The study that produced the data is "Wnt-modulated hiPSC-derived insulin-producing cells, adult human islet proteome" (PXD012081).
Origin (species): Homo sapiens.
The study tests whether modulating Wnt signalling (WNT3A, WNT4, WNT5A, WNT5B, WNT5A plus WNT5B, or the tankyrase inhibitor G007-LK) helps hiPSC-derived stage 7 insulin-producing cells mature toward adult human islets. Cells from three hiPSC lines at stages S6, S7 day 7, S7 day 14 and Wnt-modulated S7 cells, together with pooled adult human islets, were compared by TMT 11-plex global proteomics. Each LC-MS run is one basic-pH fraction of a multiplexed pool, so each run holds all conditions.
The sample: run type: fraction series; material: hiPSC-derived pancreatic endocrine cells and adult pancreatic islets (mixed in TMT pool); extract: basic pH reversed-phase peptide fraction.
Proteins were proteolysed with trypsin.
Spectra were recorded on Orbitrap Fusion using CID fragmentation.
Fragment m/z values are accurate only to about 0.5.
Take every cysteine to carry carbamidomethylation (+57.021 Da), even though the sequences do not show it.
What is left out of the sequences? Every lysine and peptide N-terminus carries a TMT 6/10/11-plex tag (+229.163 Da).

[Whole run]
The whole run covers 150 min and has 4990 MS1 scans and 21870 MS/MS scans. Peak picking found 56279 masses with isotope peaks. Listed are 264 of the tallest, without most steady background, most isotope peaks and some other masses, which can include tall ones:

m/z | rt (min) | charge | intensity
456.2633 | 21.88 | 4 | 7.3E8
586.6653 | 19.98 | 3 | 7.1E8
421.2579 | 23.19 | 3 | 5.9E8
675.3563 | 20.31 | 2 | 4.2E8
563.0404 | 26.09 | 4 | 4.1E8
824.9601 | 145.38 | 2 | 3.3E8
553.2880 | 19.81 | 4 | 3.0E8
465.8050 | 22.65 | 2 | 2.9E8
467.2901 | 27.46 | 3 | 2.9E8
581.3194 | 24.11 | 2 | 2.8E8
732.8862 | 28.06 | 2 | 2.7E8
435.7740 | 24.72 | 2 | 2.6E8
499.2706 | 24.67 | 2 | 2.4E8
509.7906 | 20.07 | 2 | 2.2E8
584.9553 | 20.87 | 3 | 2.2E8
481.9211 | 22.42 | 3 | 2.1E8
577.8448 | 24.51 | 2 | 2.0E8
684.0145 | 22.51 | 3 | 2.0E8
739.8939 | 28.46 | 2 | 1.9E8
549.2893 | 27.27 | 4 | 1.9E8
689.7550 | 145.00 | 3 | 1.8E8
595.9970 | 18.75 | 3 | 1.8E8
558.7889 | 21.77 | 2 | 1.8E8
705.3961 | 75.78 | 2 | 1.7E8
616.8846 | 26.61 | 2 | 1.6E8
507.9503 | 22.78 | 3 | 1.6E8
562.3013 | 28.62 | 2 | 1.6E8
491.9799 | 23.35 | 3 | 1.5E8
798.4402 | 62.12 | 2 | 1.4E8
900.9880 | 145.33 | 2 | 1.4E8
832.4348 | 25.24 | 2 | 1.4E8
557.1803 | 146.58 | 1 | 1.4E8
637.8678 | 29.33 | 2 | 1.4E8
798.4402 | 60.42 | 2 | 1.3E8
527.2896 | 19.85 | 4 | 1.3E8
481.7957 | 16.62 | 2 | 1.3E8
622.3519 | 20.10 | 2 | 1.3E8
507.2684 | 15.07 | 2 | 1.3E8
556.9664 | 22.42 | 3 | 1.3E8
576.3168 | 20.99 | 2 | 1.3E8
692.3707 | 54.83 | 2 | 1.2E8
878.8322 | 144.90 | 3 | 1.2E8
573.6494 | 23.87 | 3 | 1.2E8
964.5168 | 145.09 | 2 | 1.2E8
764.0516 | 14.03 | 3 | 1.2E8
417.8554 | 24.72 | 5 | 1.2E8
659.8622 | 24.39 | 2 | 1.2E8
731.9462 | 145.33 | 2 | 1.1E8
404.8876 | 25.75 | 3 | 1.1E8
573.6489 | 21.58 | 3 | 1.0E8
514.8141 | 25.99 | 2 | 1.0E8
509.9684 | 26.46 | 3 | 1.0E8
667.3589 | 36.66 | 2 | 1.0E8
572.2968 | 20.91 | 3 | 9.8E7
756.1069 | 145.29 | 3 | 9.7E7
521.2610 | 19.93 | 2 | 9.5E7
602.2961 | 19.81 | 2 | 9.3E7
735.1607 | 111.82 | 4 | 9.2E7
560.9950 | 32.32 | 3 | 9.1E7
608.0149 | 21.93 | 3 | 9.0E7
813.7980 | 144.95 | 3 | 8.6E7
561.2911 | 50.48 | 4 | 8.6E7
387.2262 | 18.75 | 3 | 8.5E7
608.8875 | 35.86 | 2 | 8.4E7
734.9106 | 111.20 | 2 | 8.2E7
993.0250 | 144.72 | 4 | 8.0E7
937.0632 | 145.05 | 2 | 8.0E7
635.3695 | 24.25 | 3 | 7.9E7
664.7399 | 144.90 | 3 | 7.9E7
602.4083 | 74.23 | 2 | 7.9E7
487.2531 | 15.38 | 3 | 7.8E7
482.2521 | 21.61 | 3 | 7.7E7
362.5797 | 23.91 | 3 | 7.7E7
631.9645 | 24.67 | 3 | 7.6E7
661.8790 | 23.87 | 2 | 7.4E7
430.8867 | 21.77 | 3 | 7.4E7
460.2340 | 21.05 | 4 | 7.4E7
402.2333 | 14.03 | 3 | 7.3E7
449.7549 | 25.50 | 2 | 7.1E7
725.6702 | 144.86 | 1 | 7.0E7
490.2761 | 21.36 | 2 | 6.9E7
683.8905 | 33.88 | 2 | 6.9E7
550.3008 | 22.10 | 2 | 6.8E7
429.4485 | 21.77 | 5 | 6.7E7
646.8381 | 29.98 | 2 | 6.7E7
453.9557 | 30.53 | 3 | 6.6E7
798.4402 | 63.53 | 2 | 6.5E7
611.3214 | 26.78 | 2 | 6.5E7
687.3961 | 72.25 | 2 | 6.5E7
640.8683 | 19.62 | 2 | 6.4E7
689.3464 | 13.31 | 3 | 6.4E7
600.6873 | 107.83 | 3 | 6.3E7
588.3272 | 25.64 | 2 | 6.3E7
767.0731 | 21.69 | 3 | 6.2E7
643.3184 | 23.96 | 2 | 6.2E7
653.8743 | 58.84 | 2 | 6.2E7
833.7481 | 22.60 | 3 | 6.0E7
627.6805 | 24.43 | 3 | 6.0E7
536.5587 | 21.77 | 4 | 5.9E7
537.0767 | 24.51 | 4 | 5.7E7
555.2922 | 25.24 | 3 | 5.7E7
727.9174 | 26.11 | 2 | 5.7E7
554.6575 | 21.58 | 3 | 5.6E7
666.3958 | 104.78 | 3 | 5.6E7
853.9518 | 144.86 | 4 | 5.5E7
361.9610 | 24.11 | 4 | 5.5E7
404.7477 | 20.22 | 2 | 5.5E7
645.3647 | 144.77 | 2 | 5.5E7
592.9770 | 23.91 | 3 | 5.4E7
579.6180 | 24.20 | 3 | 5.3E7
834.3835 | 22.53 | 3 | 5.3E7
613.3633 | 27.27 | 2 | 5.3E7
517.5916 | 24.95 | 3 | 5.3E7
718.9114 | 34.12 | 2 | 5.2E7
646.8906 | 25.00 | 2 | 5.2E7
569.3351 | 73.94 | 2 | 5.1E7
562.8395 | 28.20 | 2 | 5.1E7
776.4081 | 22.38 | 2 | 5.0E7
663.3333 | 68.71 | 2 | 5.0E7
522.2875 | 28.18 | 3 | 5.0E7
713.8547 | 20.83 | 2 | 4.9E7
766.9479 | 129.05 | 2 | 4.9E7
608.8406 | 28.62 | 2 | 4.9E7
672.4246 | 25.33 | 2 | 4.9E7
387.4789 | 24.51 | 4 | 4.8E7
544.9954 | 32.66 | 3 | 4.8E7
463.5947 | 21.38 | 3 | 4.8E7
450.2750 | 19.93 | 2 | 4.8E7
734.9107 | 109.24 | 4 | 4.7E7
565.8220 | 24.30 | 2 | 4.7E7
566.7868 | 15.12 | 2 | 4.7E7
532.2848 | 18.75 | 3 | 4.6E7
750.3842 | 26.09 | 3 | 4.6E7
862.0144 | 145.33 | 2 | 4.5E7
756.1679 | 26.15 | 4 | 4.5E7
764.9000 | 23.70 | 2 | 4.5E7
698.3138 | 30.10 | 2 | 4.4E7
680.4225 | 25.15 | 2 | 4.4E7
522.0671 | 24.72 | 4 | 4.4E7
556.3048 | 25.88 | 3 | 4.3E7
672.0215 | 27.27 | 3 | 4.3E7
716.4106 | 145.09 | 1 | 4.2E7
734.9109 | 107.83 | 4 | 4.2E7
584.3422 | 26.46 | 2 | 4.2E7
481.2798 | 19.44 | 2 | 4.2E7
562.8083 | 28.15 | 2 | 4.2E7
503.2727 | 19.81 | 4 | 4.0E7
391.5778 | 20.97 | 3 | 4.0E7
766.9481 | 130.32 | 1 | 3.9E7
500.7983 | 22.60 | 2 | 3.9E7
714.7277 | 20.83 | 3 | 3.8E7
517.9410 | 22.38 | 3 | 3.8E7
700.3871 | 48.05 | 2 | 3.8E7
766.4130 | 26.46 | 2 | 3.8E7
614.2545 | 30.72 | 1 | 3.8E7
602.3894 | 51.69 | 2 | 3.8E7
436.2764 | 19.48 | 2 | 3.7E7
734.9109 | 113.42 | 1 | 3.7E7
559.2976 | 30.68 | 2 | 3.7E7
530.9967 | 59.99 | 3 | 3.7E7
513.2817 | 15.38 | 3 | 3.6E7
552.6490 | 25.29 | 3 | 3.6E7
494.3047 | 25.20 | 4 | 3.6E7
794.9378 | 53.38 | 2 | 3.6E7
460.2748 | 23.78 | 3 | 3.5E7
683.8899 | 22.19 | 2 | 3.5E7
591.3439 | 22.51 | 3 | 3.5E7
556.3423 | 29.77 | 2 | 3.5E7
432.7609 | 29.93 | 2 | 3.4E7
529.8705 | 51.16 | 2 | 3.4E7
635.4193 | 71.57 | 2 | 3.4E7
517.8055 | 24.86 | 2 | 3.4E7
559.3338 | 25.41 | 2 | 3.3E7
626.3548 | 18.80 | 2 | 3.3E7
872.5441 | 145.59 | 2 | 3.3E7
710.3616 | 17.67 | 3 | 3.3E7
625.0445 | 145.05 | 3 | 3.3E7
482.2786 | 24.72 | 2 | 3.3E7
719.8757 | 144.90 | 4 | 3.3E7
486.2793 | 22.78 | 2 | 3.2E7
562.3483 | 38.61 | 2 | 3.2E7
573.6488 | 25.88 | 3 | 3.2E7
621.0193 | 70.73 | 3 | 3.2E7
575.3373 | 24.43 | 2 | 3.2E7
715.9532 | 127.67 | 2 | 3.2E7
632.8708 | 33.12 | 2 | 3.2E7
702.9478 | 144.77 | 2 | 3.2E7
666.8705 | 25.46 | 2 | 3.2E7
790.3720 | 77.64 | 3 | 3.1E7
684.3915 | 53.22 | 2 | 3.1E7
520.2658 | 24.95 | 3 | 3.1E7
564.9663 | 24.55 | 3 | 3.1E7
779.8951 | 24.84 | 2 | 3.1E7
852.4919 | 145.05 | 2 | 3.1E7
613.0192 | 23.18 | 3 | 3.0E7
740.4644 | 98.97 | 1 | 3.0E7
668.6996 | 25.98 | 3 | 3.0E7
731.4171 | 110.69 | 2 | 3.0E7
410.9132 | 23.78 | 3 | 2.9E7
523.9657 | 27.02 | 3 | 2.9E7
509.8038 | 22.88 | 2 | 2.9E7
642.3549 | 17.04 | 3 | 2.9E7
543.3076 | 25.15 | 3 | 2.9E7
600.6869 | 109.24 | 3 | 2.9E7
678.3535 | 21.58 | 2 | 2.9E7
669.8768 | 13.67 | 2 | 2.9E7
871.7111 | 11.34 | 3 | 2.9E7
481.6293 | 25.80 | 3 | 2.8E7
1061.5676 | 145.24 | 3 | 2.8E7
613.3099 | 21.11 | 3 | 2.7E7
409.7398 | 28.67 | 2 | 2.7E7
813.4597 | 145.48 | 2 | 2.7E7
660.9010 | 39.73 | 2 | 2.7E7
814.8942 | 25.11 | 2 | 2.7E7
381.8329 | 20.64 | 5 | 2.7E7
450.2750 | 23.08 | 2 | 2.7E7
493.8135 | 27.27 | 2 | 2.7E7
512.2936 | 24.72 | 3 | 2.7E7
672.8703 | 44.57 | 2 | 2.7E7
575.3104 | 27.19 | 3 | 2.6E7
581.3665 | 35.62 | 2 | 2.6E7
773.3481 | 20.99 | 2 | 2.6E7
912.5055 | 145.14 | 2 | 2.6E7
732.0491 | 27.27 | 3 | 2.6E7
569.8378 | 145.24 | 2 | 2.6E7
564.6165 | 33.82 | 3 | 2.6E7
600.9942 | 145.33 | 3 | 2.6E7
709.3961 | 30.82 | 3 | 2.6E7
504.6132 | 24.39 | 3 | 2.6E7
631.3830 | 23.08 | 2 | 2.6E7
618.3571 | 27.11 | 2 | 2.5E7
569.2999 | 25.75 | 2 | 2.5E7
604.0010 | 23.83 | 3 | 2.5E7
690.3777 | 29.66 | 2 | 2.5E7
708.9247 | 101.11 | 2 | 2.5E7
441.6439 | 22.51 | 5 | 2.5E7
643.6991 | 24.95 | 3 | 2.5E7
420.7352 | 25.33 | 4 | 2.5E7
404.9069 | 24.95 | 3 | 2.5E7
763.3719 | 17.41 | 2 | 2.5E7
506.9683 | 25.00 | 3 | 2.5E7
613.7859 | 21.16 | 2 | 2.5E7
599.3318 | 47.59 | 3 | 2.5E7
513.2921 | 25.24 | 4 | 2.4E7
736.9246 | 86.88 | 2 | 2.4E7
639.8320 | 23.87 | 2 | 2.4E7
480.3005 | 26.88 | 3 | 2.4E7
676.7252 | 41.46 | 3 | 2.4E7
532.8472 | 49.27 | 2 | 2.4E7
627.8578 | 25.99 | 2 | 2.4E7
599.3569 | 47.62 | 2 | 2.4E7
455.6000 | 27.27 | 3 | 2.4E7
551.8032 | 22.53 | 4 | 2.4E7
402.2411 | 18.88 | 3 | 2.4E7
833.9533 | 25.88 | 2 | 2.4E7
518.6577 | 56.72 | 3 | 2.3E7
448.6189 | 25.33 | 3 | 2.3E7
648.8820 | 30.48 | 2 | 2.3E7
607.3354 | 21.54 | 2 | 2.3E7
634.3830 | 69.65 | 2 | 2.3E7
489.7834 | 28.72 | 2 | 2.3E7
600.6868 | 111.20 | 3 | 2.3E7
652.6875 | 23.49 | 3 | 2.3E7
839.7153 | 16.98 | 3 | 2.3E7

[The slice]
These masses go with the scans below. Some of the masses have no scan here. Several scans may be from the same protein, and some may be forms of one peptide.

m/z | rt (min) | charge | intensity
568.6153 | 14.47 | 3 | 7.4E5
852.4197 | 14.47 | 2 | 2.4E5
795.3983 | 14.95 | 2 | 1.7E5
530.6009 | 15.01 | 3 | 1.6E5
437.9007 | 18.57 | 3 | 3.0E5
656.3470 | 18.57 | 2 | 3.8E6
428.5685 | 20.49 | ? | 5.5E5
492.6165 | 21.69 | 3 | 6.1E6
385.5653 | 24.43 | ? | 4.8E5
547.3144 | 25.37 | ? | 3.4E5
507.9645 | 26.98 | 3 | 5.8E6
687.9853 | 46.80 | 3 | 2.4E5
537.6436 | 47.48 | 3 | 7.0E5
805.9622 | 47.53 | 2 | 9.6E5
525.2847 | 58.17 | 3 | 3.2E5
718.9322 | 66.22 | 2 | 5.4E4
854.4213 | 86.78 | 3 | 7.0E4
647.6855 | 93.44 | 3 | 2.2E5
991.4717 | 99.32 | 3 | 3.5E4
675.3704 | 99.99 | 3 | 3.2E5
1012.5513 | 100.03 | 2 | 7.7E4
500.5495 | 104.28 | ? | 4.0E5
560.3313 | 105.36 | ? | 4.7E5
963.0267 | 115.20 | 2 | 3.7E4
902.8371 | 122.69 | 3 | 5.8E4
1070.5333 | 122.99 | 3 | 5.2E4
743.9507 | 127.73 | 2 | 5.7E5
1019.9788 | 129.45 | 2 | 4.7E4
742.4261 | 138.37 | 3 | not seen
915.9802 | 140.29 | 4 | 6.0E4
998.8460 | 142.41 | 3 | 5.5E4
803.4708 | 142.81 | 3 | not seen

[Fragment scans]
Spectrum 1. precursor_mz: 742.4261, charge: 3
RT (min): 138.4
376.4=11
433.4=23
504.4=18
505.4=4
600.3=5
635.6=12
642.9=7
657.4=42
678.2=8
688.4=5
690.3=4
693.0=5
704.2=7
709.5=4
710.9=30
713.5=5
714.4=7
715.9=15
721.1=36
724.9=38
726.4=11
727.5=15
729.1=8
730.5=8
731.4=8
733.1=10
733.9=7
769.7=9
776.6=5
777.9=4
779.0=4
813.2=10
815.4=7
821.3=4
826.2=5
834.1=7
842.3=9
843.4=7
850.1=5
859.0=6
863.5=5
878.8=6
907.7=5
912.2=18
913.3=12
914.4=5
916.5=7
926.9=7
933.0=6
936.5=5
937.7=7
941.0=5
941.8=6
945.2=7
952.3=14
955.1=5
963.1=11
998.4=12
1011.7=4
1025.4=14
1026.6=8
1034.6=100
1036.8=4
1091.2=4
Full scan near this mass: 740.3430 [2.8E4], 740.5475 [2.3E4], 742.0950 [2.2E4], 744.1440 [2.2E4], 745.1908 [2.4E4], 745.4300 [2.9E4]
Shortlist: {"LQEQNIKPQFFAFR at M+1": "very strong"}
From: TBC1 domain family member 13 (TBC1D13, Q9NVG8)
Peak annotations:
b3: 600.3
y8++: 635.6
b7++: 657.4
b9++: 769.7
y11++: 813.2
y6: 815.4
b5: 842.3
b12++: 952.3
b13++: 1025.4

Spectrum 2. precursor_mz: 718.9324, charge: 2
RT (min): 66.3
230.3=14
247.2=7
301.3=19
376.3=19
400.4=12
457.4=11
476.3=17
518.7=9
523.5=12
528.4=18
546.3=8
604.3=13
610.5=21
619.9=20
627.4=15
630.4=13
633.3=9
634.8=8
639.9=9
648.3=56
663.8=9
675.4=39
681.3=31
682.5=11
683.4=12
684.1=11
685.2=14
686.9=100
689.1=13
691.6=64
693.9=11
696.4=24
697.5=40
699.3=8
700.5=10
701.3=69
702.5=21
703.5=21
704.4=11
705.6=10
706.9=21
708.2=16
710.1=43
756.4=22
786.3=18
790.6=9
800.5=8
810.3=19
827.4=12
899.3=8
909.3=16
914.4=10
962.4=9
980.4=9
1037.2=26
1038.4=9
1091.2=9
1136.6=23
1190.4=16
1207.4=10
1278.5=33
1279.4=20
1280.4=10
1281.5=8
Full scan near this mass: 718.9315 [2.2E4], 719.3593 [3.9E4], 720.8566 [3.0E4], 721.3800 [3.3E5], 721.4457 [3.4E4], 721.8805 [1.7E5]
Shortlist: {"AVGAVEASFK": "very strong"}
From: Pyruvate kinase PKM (PKM, P14618)
Peak annotations:
b1: 301.3
y1: 376.3
b2: 400.4
b3: 457.4
y2: 523.5
b4: 528.4
y3: 610.5
b5: 627.4
y4: 681.3
parent-H2O++: 710.1
b6: 756.4
y5: 810.3
b7: 827.4
b8: 914.4
y7: 980.4
y9: 1136.6

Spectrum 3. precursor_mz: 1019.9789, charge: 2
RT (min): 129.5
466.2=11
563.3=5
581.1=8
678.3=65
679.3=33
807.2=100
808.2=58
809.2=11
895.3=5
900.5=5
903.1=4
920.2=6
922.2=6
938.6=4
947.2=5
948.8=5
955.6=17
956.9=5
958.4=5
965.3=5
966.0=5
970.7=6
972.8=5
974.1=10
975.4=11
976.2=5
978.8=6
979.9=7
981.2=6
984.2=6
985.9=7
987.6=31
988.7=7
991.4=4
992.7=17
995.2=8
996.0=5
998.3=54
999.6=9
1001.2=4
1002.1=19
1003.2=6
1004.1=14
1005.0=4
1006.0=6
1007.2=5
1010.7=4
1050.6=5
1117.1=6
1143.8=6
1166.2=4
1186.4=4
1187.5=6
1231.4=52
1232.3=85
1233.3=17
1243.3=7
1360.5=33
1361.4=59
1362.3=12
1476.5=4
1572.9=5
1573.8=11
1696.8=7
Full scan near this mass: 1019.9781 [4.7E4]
Shortlist: {"LGYDPVELDPEDMCR at M+1": "very strong"}
From: DNA polymerase epsilon catalytic subunit A (POLE, Q07864)
Peak annotations:
y3: 466.2
b3: 563.3
y4: 581.1
b4: 678.3
b4 isotope: 679.3
y6: 807.2
y6 isotope: 808.2
y7: 922.2
b9: 1231.4
y11: 1360.5

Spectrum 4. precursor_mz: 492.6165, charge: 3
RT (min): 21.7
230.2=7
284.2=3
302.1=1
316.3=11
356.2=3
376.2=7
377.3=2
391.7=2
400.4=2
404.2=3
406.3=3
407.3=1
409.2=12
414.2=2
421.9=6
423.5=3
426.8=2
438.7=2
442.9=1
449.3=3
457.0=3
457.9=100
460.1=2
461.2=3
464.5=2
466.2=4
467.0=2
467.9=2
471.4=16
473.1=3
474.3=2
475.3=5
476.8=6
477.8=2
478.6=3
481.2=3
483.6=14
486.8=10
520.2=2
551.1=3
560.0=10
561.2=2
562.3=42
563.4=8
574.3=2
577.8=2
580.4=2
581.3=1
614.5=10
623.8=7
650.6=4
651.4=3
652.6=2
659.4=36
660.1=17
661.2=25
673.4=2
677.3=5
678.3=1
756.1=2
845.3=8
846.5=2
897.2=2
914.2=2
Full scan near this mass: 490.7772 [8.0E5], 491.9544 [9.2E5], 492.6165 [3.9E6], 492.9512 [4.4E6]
Shortlist: {"SSARPADWK": "very strong"}
From: Protein odr-4 homolog (ODR4, Q5SWX8)
Peak annotations:
b4++: 316.3
b6++: 400.4
b2: 404.2
b7++: 457.9
b3: 475.3
parent-H2O+++: 486.8
y2: 562.3
y2 isotope: 563.4
y3-H2O: 659.4
y3: 677.3
y3 isotope: 678.3
y5: 845.3
y5 isotope: 846.5

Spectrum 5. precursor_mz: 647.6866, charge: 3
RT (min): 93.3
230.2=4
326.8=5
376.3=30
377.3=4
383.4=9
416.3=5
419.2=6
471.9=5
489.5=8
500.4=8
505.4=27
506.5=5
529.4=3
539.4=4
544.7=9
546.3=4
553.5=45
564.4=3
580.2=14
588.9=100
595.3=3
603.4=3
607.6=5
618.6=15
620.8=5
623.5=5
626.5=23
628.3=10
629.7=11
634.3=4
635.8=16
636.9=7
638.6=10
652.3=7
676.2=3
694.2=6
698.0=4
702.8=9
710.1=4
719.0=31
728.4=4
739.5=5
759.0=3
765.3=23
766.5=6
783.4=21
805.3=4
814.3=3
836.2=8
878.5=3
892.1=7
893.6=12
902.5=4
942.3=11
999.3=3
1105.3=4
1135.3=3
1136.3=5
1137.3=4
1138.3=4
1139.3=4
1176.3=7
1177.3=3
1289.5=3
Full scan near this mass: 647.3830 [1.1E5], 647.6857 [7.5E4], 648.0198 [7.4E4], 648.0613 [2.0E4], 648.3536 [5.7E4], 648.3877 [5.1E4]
Shortlist: {"DLSTPAQYALM[Oxidation]EK": "very strong"}
From: Ras-related protein Rab-34 (RAB34, Q9BZG1)
Peak annotations:
y1: 376.3
y1 isotope: 377.3
y4++: 383.4
b7++: 471.9
y6++: 500.4
y2: 505.4
y2 isotope: 506.5
b8-H2O++ or b8-NH3++: 544.7
b8++: 553.5
y7++: 564.4
b9-H2O++ or b9-NH3++: 580.2
b9++: 588.9
b4-H2O: 628.3
y3-H2O: 634.3
y3: 652.3
b11++: 719.0
y4: 765.3
y4 isotope: 766.5
b12++: 783.4
b6: 814.3
y5: 836.2
b7: 942.3
y6: 999.3
b10: 1289.5

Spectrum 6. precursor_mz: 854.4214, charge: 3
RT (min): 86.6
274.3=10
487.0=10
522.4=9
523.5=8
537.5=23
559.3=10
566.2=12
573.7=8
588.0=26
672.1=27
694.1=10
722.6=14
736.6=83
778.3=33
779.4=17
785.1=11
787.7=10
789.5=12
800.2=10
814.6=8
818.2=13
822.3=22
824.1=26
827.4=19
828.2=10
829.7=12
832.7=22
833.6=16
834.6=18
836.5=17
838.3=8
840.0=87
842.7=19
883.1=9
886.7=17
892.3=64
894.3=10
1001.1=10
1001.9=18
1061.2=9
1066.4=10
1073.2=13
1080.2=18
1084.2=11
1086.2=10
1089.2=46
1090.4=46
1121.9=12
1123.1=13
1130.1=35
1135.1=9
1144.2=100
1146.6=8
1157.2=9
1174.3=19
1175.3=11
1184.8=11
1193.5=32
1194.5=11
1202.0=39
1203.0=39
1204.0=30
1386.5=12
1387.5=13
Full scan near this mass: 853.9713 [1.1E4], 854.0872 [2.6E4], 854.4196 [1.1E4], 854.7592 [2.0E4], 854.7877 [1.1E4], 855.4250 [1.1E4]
Shortlist: {"ERTPCAETPAEPVDWAFAQR at M+1": "moderate"}
From: Kinesin-like protein KIF1A (KIF1A, Q12756), if the peptide is right
Peak annotations:
a3 or b8++: 588.0
b10++: 672.1
y12++: 694.1
b11++: 736.6
y6: 778.3
y6 isotope: 779.4
b12++: 785.1
b13++: 834.6
b14++: 892.3
b7: 1073.2
y9: 1089.2
a8: 1146.6
b8: 1174.3
b8 isotope: 1175.3
b19++: 1193.5
y12: 1386.5
y12 isotope: 1387.5

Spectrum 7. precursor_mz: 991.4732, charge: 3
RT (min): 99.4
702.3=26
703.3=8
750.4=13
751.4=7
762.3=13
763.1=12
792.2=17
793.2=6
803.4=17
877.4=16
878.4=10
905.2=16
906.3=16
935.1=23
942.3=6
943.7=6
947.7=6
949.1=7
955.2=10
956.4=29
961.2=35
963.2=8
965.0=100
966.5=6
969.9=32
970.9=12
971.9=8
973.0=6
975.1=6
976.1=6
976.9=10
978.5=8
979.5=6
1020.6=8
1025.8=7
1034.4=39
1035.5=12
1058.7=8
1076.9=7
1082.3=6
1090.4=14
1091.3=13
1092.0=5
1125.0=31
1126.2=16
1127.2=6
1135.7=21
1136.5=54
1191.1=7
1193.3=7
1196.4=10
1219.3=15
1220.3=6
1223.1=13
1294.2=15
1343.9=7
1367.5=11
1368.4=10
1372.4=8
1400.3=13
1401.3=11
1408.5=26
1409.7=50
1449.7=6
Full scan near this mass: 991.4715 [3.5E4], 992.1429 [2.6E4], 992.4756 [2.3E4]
Shortlist: {"GVSNDTSSLETERGFEELPLCSCR": "very strong"}
From: Histone-lysine N-methyltransferase EHMT2 (EHMT2, Q96KQ7)
Peak annotations:
b5: 702.3
b5 isotope: 703.3
y12++: 762.3
y6: 792.2
y6 isotope: 793.2
b13++ or b6: 803.4
y14++: 877.4
y7 or b15++: 905.2
b16++: 969.9
y8: 1034.4
y8 isotope: 1035.5
b9: 1090.4
y19++: 1136.5
y20++: 1193.3
b20++: 1196.4
b10: 1219.3
b10 isotope: 1220.3
y22++: 1294.2
y11: 1367.5
y11 isotope: 1368.4
b12: 1449.7

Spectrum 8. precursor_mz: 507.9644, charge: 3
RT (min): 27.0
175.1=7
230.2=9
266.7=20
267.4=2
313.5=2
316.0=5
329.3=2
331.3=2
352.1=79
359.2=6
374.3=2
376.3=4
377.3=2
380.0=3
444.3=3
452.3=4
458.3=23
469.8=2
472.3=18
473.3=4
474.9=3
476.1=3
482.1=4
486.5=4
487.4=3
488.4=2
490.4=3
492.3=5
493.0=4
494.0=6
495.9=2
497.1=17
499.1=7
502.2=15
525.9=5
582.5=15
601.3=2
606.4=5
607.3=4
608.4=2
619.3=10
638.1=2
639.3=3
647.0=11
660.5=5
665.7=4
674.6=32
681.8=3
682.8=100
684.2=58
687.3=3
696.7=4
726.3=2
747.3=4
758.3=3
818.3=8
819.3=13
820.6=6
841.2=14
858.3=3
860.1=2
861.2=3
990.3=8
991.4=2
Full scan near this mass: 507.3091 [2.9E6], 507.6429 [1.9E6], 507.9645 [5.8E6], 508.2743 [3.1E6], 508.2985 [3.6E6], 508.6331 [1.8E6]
Shortlist: {"EIFQNEKR": "very strong"}
From: NAD(P) transhydrogenase, mitochondrial (NNT, Q13423)
Peak annotations:
y1: 175.1
y2++: 266.7
b1: 359.2
a2: 444.3
y5++: 452.3
b2: 472.3
b2 isotope: 473.3
parent-H2O+++: 502.2
y6++: 525.9
y7++: 582.5
b3-H2O: 601.3
b3: 619.3
b7++: 674.6

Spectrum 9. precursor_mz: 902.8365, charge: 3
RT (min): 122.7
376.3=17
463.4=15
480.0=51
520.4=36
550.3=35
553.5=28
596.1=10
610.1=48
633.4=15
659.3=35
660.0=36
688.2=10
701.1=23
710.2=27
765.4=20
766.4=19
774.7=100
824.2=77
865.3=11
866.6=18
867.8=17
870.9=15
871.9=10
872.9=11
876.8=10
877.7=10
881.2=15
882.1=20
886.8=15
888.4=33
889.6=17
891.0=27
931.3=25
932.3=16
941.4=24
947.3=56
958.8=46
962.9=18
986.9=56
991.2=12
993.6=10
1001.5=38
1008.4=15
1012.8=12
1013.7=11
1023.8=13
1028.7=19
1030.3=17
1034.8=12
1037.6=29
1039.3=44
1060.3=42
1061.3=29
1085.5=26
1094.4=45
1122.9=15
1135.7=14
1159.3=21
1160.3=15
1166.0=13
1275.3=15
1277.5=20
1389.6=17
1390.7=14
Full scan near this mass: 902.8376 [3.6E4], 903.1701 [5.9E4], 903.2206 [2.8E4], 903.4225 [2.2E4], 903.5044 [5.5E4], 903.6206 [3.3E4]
Shortlist: {"QKGADFLVTEVEN[Ammonia-loss]GGSLGSK": "moderate"}
From: Pyruvate kinase PKM (PKM, P14618), if the peptide is right
Peak annotations:
y1: 376.3
y2: 463.4
b5++: 480.0
y3: 520.4
b6++: 553.5
b7++: 610.1
y4: 633.4
b8++: 659.3
b10-H2O++: 765.4
b10++: 774.7
b11++: 824.2
b12++: 888.4
y8: 931.3
y8 isotope: 932.3
b5-NH3: 941.4
b16++: 1037.6
y9: 1060.3
y9 isotope: 1061.3
b17++: 1094.4
b18++: 1122.9
b19++ or y19-H2O++: 1166.0
y12: 1389.6
y12 isotope: 1390.7

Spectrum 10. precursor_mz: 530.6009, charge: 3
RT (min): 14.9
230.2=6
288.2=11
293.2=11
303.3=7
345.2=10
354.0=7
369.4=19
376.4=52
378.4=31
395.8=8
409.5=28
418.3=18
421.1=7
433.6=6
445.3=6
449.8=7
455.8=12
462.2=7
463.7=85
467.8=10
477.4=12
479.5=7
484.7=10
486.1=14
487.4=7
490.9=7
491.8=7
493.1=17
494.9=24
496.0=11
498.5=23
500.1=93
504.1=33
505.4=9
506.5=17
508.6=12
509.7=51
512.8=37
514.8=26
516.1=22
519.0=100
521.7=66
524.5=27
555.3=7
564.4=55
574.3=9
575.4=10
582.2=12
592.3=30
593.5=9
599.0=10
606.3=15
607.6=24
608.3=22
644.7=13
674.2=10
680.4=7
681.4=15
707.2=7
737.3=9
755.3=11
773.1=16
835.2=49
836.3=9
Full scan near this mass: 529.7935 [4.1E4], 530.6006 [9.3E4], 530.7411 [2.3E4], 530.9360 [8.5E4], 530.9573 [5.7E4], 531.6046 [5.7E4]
Shortlist: {"CSETQYESK": "very strong"}
From: 14-3-3 protein gamma (YWHAG, P61981)
Peak annotations:
y1: 376.4
y4++: 378.4
b5++: 418.3
y2-H2O: 445.3
b2: 477.4
b6-H2O++: 490.9
y6++: 493.1
b6++: 500.1
b7-H2O++: 555.3
b7++: 564.4
y3: 592.3
y3 isotope: 593.5
b3: 606.3
b4: 707.2
y4: 755.3

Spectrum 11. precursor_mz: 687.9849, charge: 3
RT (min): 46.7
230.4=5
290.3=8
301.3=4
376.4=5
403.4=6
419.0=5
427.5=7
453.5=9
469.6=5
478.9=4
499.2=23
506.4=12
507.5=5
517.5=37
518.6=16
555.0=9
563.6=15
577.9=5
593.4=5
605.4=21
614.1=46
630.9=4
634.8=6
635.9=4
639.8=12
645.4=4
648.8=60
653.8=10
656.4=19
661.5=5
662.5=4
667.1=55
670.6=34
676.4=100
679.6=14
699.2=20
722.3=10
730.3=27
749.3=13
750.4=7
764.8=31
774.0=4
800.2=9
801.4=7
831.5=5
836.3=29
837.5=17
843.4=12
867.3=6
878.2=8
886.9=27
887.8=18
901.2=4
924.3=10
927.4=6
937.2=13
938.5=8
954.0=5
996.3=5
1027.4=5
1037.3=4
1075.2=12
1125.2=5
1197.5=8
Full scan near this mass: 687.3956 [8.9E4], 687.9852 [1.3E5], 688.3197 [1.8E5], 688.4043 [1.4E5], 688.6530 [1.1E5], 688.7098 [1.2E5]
Shortlist: {"YISENCETSTMNIDR": "very strong"}
From: Histone-lysine N-methyltransferase EHMT2 (EHMT2, Q96KQ7)
Peak annotations:
y2: 290.3
y4-H2O: 499.2
b2: 506.4
b2 isotope: 507.5
y4: 517.5
y4 isotope: 518.6
b7++: 563.6
b3: 593.4
y10++ or b8++: 614.1
y11++: 670.6
b4: 722.3
y6: 749.3
y6 isotope: 750.4
y7 or b5: 836.3
b13++: 886.9
y8: 937.2
b6: 996.3

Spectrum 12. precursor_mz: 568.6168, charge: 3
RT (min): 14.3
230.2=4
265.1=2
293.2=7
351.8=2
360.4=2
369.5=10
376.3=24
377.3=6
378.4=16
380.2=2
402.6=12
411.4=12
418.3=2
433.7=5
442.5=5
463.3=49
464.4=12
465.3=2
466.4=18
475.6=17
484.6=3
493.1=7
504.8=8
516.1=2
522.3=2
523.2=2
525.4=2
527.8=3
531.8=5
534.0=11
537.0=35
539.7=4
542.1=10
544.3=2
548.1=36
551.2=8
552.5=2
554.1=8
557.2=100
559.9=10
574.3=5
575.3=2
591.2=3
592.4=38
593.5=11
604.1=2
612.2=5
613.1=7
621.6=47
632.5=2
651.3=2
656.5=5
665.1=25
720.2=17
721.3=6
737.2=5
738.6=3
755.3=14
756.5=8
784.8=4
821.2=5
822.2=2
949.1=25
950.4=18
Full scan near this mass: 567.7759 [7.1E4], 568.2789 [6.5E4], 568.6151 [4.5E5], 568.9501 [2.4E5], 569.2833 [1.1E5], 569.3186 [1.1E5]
Compared with scan 10, this peptide measures about 114.05 Da heavier. Shared peaks include scan 10's y1, y3, y4 and y4++. Shifted by that mass, divided by the ion's charge: that scan's b2 to 591.2 (b3 here), b3 to 720.2 (b4 here), b4 to 821.2 (b5 here), b5++ to 475.6 (b6++ here), b7++ to 621.6 (b8++ here).
Shortlist: {"NCSETQYESK": "very strong"}
From: 14-3-3 protein gamma (YWHAG, P61981)
Peak annotations:
y1: 376.3
y1 isotope: 377.3
y4++: 378.4
b5++: 411.4
y2: 463.3
y2 isotope: 464.4
b6-H2O++: 466.4
b6++: 475.6
y7++ or b7++: 557.2
b3: 591.2
y3: 592.4
y3 isotope: 593.5
b8++: 621.6
b9++: 665.1
b4: 720.2
b4 isotope: 721.3
y4: 755.3
y4 isotope: 756.5
b5: 821.2
b5 isotope: 822.2
b6: 949.1

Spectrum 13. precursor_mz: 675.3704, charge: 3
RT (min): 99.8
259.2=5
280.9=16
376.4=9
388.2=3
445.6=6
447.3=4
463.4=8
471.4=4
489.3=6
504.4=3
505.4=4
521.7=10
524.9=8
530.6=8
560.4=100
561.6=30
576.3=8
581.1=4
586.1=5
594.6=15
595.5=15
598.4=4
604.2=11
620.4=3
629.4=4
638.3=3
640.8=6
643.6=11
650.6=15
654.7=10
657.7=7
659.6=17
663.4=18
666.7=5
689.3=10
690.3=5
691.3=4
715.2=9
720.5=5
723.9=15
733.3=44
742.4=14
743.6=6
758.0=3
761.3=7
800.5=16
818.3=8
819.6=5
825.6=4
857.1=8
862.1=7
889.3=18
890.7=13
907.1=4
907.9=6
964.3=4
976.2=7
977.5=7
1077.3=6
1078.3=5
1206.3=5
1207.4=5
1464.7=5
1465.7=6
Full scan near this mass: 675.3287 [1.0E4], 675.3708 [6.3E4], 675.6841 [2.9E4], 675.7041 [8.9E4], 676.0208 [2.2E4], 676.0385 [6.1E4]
Shortlist: {"LQGTLFSTEEEPSK": "very strong"}
From: Carbonic anhydrase 14 (CA14, Q9ULX7)
Peak annotations:
y3++: 280.9
y1: 376.4
y2: 463.4
b2: 471.4
y7++: 524.9
b8-H2O++ or b8-NH3++: 530.6
y3: 560.4
y3 isotope: 561.6
b9-H2O++: 594.6
b9++: 604.2
b4: 629.4
y4: 689.3
y4 isotope: 690.3
b11-H2O++: 723.9
b11++: 733.3
b5: 742.4
y5-H2O: 800.5
y5: 818.3
b6: 889.3
b11: 1464.7
b11 isotope: 1465.7

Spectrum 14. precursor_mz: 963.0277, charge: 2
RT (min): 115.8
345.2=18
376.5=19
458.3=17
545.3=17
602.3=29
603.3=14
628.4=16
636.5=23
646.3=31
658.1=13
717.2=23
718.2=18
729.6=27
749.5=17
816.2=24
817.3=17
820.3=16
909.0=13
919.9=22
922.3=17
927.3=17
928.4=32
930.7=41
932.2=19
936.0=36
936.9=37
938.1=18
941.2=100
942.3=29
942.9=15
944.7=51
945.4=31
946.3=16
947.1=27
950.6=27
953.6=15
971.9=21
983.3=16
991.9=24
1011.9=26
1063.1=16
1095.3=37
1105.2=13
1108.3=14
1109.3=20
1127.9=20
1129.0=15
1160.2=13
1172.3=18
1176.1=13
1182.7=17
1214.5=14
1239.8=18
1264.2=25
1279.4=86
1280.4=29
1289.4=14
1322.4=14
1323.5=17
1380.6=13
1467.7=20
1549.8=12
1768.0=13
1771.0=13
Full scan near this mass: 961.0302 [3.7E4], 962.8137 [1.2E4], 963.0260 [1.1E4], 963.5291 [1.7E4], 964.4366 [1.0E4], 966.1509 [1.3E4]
Compared with scan 5, this peptide measures about 16.00 Da lighter. Moved by the same mass: scan 5's y3 to 636.5, y4 to 749.5, y5 to 820.3, y6 to 983.3.
Shortlist: {"DLSTPAQYALMEK": "very strong"}
From: Ras-related protein Rab-34 (RAB34, Q9BZG1)
Peak annotations:
b1: 345.2
b2: 458.3
b3: 545.3
b4-H2O: 628.4
y3: 636.5
b4: 646.3
y4: 749.5
y5: 820.3
y6: 983.3
y8: 1182.7
y9: 1279.4
y9 isotope: 1280.4
y10: 1380.6
y11: 1467.7
b12: 1549.8

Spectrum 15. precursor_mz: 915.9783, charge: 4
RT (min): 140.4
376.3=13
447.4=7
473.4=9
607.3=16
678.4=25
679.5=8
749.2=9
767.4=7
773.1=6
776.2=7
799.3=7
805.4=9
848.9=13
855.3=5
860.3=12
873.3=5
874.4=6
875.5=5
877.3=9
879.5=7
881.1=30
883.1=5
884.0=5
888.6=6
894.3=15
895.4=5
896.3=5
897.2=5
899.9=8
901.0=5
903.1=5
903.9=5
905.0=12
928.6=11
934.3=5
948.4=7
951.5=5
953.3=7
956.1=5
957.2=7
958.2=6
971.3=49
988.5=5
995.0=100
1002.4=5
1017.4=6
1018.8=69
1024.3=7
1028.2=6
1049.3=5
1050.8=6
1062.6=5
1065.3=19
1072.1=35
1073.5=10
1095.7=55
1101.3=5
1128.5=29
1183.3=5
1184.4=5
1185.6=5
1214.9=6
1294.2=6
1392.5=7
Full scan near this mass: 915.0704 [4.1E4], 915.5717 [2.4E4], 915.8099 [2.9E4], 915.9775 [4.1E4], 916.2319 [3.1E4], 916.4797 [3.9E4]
Shortlist: {"TIDHVKGDSFAYIQYESLDAAQAACAK at M+1": "strong", "TIDHVKGDSFAYIQ[Deamidated]YESLDAAQAACAK": "very weak"}
A deamidated peptide is hard to tell from a heavier isotope of the unmodified one.
From: Putative RNA-binding protein 15B (RBM15B, Q8NDT2)
Peak annotations (best match):
y1: 376.3
y2: 447.4
y3: 607.3
y4: 678.4
y4 isotope: 679.5
y5: 749.2
y6: 877.3
b19+++: 881.1
b20+++: 905.0
b21+++: 928.6
y7: 948.4
b22+++: 971.3
b23+++: 995.0
b24+++: 1018.8
b25+++: 1072.1
b26+++: 1095.7

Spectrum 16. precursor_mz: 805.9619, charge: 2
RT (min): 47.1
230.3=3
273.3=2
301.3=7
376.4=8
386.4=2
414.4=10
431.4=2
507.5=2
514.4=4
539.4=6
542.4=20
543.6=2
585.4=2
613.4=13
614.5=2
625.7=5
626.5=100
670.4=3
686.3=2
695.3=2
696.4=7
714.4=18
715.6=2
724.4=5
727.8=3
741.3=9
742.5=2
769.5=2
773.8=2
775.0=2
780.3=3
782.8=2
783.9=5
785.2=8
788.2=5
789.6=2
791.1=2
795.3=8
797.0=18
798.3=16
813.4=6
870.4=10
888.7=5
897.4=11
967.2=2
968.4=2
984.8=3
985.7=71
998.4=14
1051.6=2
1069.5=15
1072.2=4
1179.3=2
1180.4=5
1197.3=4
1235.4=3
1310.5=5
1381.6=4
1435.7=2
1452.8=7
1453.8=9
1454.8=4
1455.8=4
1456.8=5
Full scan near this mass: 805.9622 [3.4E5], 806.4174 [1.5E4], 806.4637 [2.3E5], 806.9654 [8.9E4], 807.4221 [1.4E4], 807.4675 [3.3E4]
Shortlist: {"RQVQSLMVHQR": "strong"}
From: SWI/SNF-related matrix-associated actin-dependent regulator of chromatin subfamily E member 1 (SMARCE1, Q969G3)
Peak annotations:
b1: 386.4
b2: 514.4
y4: 539.4
b3: 613.4
b3 isotope: 614.5
y5: 670.4
b4-NH3: 724.4
b4: 741.3
b4 isotope: 742.5
parent-H2O++: 797.0
y7: 870.4
y8: 998.4

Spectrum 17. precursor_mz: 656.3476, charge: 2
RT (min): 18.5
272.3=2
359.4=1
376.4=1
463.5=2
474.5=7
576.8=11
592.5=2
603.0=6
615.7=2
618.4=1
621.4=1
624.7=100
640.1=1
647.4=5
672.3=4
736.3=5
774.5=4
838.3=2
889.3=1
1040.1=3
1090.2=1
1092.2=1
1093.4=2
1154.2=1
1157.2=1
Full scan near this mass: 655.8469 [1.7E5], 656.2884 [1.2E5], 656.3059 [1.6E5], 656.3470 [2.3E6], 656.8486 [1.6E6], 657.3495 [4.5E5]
Shortlist: {"EDM[Oxidation]DISK": "very strong"}
From: Nuclear autoantigenic sperm protein (NASP, P49321)
Peak annotations:
y1: 376.4
y2: 463.5
b2: 474.5
y3: 576.8
parent-H2O++: 647.4
b4: 736.3

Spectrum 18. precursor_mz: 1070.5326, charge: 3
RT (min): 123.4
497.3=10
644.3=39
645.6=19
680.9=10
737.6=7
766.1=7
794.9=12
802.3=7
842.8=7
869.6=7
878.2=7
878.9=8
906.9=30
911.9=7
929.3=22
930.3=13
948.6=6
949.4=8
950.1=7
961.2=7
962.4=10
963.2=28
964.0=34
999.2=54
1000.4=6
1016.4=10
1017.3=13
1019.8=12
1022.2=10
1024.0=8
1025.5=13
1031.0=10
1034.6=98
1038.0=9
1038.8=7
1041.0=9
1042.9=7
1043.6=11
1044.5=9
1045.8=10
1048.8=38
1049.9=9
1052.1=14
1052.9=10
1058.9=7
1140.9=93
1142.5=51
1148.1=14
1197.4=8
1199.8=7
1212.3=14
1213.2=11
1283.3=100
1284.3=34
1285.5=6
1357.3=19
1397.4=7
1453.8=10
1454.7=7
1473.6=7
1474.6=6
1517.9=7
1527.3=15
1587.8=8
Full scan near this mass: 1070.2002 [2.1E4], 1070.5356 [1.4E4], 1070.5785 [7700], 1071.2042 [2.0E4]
Shortlist: {"REEESGGGGGSAGLGGPAGLAAPDLGDFPPAGR at M+1": "moderate"}
From: Zinc finger CCHC domain-containing protein 3 (ZCCHC3, Q9NUD5), if the peptide is right
Peak annotations:
y5 or b2-H2O: 497.3
y6 or b3: 644.3
b13++: 680.9
b14++: 737.6
b16++: 794.9
y17-H2O++: 802.3
b17++: 842.8
b18++: 878.2
b19++: 906.9
y9: 929.3
y9 isotope: 930.3
b20++: 963.2
b21++: 999.2
b22-H2O++: 1025.5
b22++: 1034.6
y24-H2O++: 1052.1
b24++: 1140.9
b25++: 1197.4
y12: 1212.3
y12 isotope: 1213.2
b27++ or y30++: 1283.3
b30++ or y15: 1453.8
b14: 1473.6
b14 isotope: 1474.6
b32++: 1517.9
b16: 1587.8

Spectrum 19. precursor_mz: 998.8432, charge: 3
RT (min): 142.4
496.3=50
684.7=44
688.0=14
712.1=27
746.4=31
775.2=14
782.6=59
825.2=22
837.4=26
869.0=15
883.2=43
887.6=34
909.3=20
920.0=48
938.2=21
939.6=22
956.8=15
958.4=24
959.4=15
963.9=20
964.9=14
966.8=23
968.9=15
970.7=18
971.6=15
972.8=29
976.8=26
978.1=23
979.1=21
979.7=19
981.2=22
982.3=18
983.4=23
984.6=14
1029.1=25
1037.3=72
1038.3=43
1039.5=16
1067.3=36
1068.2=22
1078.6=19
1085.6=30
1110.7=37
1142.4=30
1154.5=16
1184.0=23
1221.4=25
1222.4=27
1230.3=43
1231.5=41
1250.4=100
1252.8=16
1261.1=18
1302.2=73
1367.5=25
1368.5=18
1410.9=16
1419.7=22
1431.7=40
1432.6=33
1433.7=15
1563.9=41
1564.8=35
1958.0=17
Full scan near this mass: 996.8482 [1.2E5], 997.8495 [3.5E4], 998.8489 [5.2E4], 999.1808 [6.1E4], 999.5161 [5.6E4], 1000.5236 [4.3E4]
Shortlist: {"YPQQYQPSPLPVHYELLTDGYTR": "very strong"}
From: Putative RNA-binding protein 15B (RBM15B, Q8NDT2)
Peak annotations:
y4: 496.3
y11++: 684.7
y6: 712.1
b4: 746.4
y13++: 782.6
y7: 825.2
b13++: 883.2
y15++: 887.6
b5: 909.3
y8: 938.2
y17++: 979.7
b15++: 1029.1
b6: 1037.3
b6 isotope: 1038.3
y9: 1067.3
y9 isotope: 1068.2
b16++: 1085.6
b17++: 1142.4
b18-NH3++ or b18-H2O++: 1184.0
b8: 1221.4
y10: 1230.3
y10 isotope: 1231.5
b19++: 1250.4
y11: 1367.5
y11 isotope: 1368.5
b22++: 1410.9
b10: 1431.7
b10 isotope: 1432.6
y13: 1563.9
y13 isotope: 1564.8
y17: 1958.0

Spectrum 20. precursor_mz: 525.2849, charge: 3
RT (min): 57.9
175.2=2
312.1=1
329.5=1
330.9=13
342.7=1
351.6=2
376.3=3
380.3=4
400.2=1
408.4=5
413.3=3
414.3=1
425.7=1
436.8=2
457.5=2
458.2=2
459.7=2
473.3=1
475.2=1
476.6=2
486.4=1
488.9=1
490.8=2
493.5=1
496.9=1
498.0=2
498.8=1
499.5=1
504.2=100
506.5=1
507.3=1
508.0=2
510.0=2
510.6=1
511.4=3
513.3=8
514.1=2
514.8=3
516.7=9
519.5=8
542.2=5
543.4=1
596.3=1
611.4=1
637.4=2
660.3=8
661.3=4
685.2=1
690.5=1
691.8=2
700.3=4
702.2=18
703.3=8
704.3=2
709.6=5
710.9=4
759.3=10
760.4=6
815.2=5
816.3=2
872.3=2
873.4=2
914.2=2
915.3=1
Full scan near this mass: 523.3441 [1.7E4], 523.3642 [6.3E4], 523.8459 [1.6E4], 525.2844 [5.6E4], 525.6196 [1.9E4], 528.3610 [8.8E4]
Shortlist: {"VALM[Oxidation]VLCETHR": "very strong"}
From: Histone-lysine N-methyltransferase EHMT2 (EHMT2, Q96KQ7)
Peak annotations:
b4++: 330.9
y5++: 351.6
b5++: 380.3
y6++: 408.4
y3: 413.3
b6++: 436.8
b3: 513.3
b7++: 516.7
y4: 542.2
y4 isotope: 543.4
b4: 660.3
b4 isotope: 661.3
b10++: 700.3
y5: 702.2
y5 isotope: 703.3
b5: 759.3
b5 isotope: 760.4
y6: 815.2
y6 isotope: 816.3
b6: 872.3

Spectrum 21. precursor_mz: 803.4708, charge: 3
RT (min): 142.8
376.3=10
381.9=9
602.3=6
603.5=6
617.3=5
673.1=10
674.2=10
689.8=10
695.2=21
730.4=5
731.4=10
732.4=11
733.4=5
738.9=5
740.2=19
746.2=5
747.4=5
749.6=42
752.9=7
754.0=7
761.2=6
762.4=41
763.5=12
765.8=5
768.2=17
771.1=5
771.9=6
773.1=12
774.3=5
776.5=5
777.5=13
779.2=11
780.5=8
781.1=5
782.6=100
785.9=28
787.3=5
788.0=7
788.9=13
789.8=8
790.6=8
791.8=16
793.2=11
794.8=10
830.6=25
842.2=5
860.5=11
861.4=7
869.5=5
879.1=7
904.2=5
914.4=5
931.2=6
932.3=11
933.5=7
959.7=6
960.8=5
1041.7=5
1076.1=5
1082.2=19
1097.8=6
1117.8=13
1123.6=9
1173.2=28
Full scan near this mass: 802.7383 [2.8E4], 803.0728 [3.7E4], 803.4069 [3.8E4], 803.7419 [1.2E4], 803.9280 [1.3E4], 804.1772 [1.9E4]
Shortlist: not identified

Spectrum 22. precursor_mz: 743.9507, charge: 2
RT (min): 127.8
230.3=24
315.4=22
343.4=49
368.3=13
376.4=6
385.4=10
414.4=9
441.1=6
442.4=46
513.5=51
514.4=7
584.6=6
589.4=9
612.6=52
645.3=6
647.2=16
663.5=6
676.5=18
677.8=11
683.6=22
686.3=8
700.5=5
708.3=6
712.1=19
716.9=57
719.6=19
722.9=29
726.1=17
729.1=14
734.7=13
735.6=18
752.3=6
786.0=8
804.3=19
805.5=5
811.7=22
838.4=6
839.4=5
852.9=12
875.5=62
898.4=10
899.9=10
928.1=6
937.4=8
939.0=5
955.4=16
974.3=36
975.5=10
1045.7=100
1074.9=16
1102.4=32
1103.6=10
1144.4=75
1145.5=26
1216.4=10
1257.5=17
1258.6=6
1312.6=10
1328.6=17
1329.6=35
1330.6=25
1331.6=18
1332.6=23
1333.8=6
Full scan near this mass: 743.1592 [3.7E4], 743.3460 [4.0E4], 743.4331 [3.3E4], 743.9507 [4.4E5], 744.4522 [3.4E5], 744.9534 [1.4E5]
Shortlist: {"LVAVAQSGFPLR": "very strong"}
From: RalBP1-associated Eps domain-containing protein 1 (REPS1, Q96D71)
Peak annotations:
a1: 315.4
b1: 343.4
y3-NH3: 368.3
y3: 385.4
a2: 414.4
b2: 442.4
b3: 513.5
a4: 584.6
y5: 589.4
b4: 612.6
y6: 676.5
b5: 683.6
y7: 804.3
y7 isotope: 805.5
b6: 811.7
y8: 875.5
b7: 898.4
y9: 974.3
y9 isotope: 975.5
y10: 1045.7

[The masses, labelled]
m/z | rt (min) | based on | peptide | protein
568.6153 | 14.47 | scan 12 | NCSETQYESK | YWHAG
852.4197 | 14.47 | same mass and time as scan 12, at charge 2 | NCSETQYESK | YWHAG
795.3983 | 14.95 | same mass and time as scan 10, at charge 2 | CSETQYESK | YWHAG
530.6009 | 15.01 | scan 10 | CSETQYESK | YWHAG
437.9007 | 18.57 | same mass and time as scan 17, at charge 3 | EDM[Oxidation]DISK | NASP
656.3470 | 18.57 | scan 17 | EDM[Oxidation]DISK | NASP
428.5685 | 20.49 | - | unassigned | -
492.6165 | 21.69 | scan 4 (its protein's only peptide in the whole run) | SSARPADWK | ODR4 (rests on one peptide)
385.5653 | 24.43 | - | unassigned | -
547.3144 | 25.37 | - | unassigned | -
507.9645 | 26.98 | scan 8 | EIFQNEKR | NNT
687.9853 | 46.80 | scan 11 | YISENCETSTMNIDR | EHMT2
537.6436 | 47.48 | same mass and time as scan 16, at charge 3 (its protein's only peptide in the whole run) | RQVQSLMVHQR | SMARCE1 (rests on one peptide)
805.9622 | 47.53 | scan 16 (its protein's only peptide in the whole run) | RQVQSLMVHQR | SMARCE1 (rests on one peptide)
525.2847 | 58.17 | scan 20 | VALM[Oxidation]VLCETHR | EHMT2
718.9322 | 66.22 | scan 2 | AVGAVEASFK | PKM
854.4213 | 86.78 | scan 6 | ERTPCAETPAEPVDWAFAQR at M+1 (uncertain) | KIF1A, if the peptide is right
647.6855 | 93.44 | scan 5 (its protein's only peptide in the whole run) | DLSTPAQYALM[Oxidation]EK | RAB34 (rests on one peptide)
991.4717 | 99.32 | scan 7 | GVSNDTSSLETERGFEELPLCSCR | EHMT2
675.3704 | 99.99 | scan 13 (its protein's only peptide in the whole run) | LQGTLFSTEEEPSK | CA14 (rests on one peptide)
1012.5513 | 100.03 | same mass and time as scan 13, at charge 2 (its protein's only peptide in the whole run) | LQGTLFSTEEEPSK | CA14 (rests on one peptide)
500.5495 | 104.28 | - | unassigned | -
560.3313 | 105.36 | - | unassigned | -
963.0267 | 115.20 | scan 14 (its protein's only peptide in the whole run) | DLSTPAQYALMEK | RAB34 (rests on one peptide)
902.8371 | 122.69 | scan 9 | QKGADFLVTEVEN[Ammonia-loss]GGSLGSK (uncertain) | PKM, if the peptide is right
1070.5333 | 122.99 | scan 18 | REEESGGGGGSAGLGGPAGLAAPDLGDFPPAGR at M+1 (uncertain) | ZCCHC3, if the peptide is right
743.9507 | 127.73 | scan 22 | LVAVAQSGFPLR | REPS1
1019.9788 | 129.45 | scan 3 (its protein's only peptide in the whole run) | LGYDPVELDPEDMCR at M+1 | POLE (rests on one peptide)
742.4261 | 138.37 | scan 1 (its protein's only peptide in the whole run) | LQEQNIKPQFFAFR at M+1 | TBC1D13 (rests on one peptide)
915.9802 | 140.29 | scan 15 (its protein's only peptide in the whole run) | TIDHVKGDSFAYIQYESLDAAQAACAK at M+1 | RBM15B (rests on one peptide)
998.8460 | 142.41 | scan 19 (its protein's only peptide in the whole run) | YPQQYQPSPLPVHYELLTDGYTR | RBM15B (rests on one peptide)
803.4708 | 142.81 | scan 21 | unassigned | -

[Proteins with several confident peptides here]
- Scans 7, 11 and 20: 3 peptides of Histone-lysine N-methyltransferase EHMT2 (EHMT2, Q96KQ7). These scans cover residues 406-429, 475-485 and 952-966 of its 1210 residues.
- Scans 10 and 12: 2 peptides of 14-3-3 protein gamma (YWHAG, P61981). These scans cover residues 111-120 of its 247 residues.
- Scans 15 and 19: 2 peptides of Putative RNA-binding protein 15B (RBM15B, Q8NDT2). These scans cover residues 446-472 and 497-519 of its 890 residues.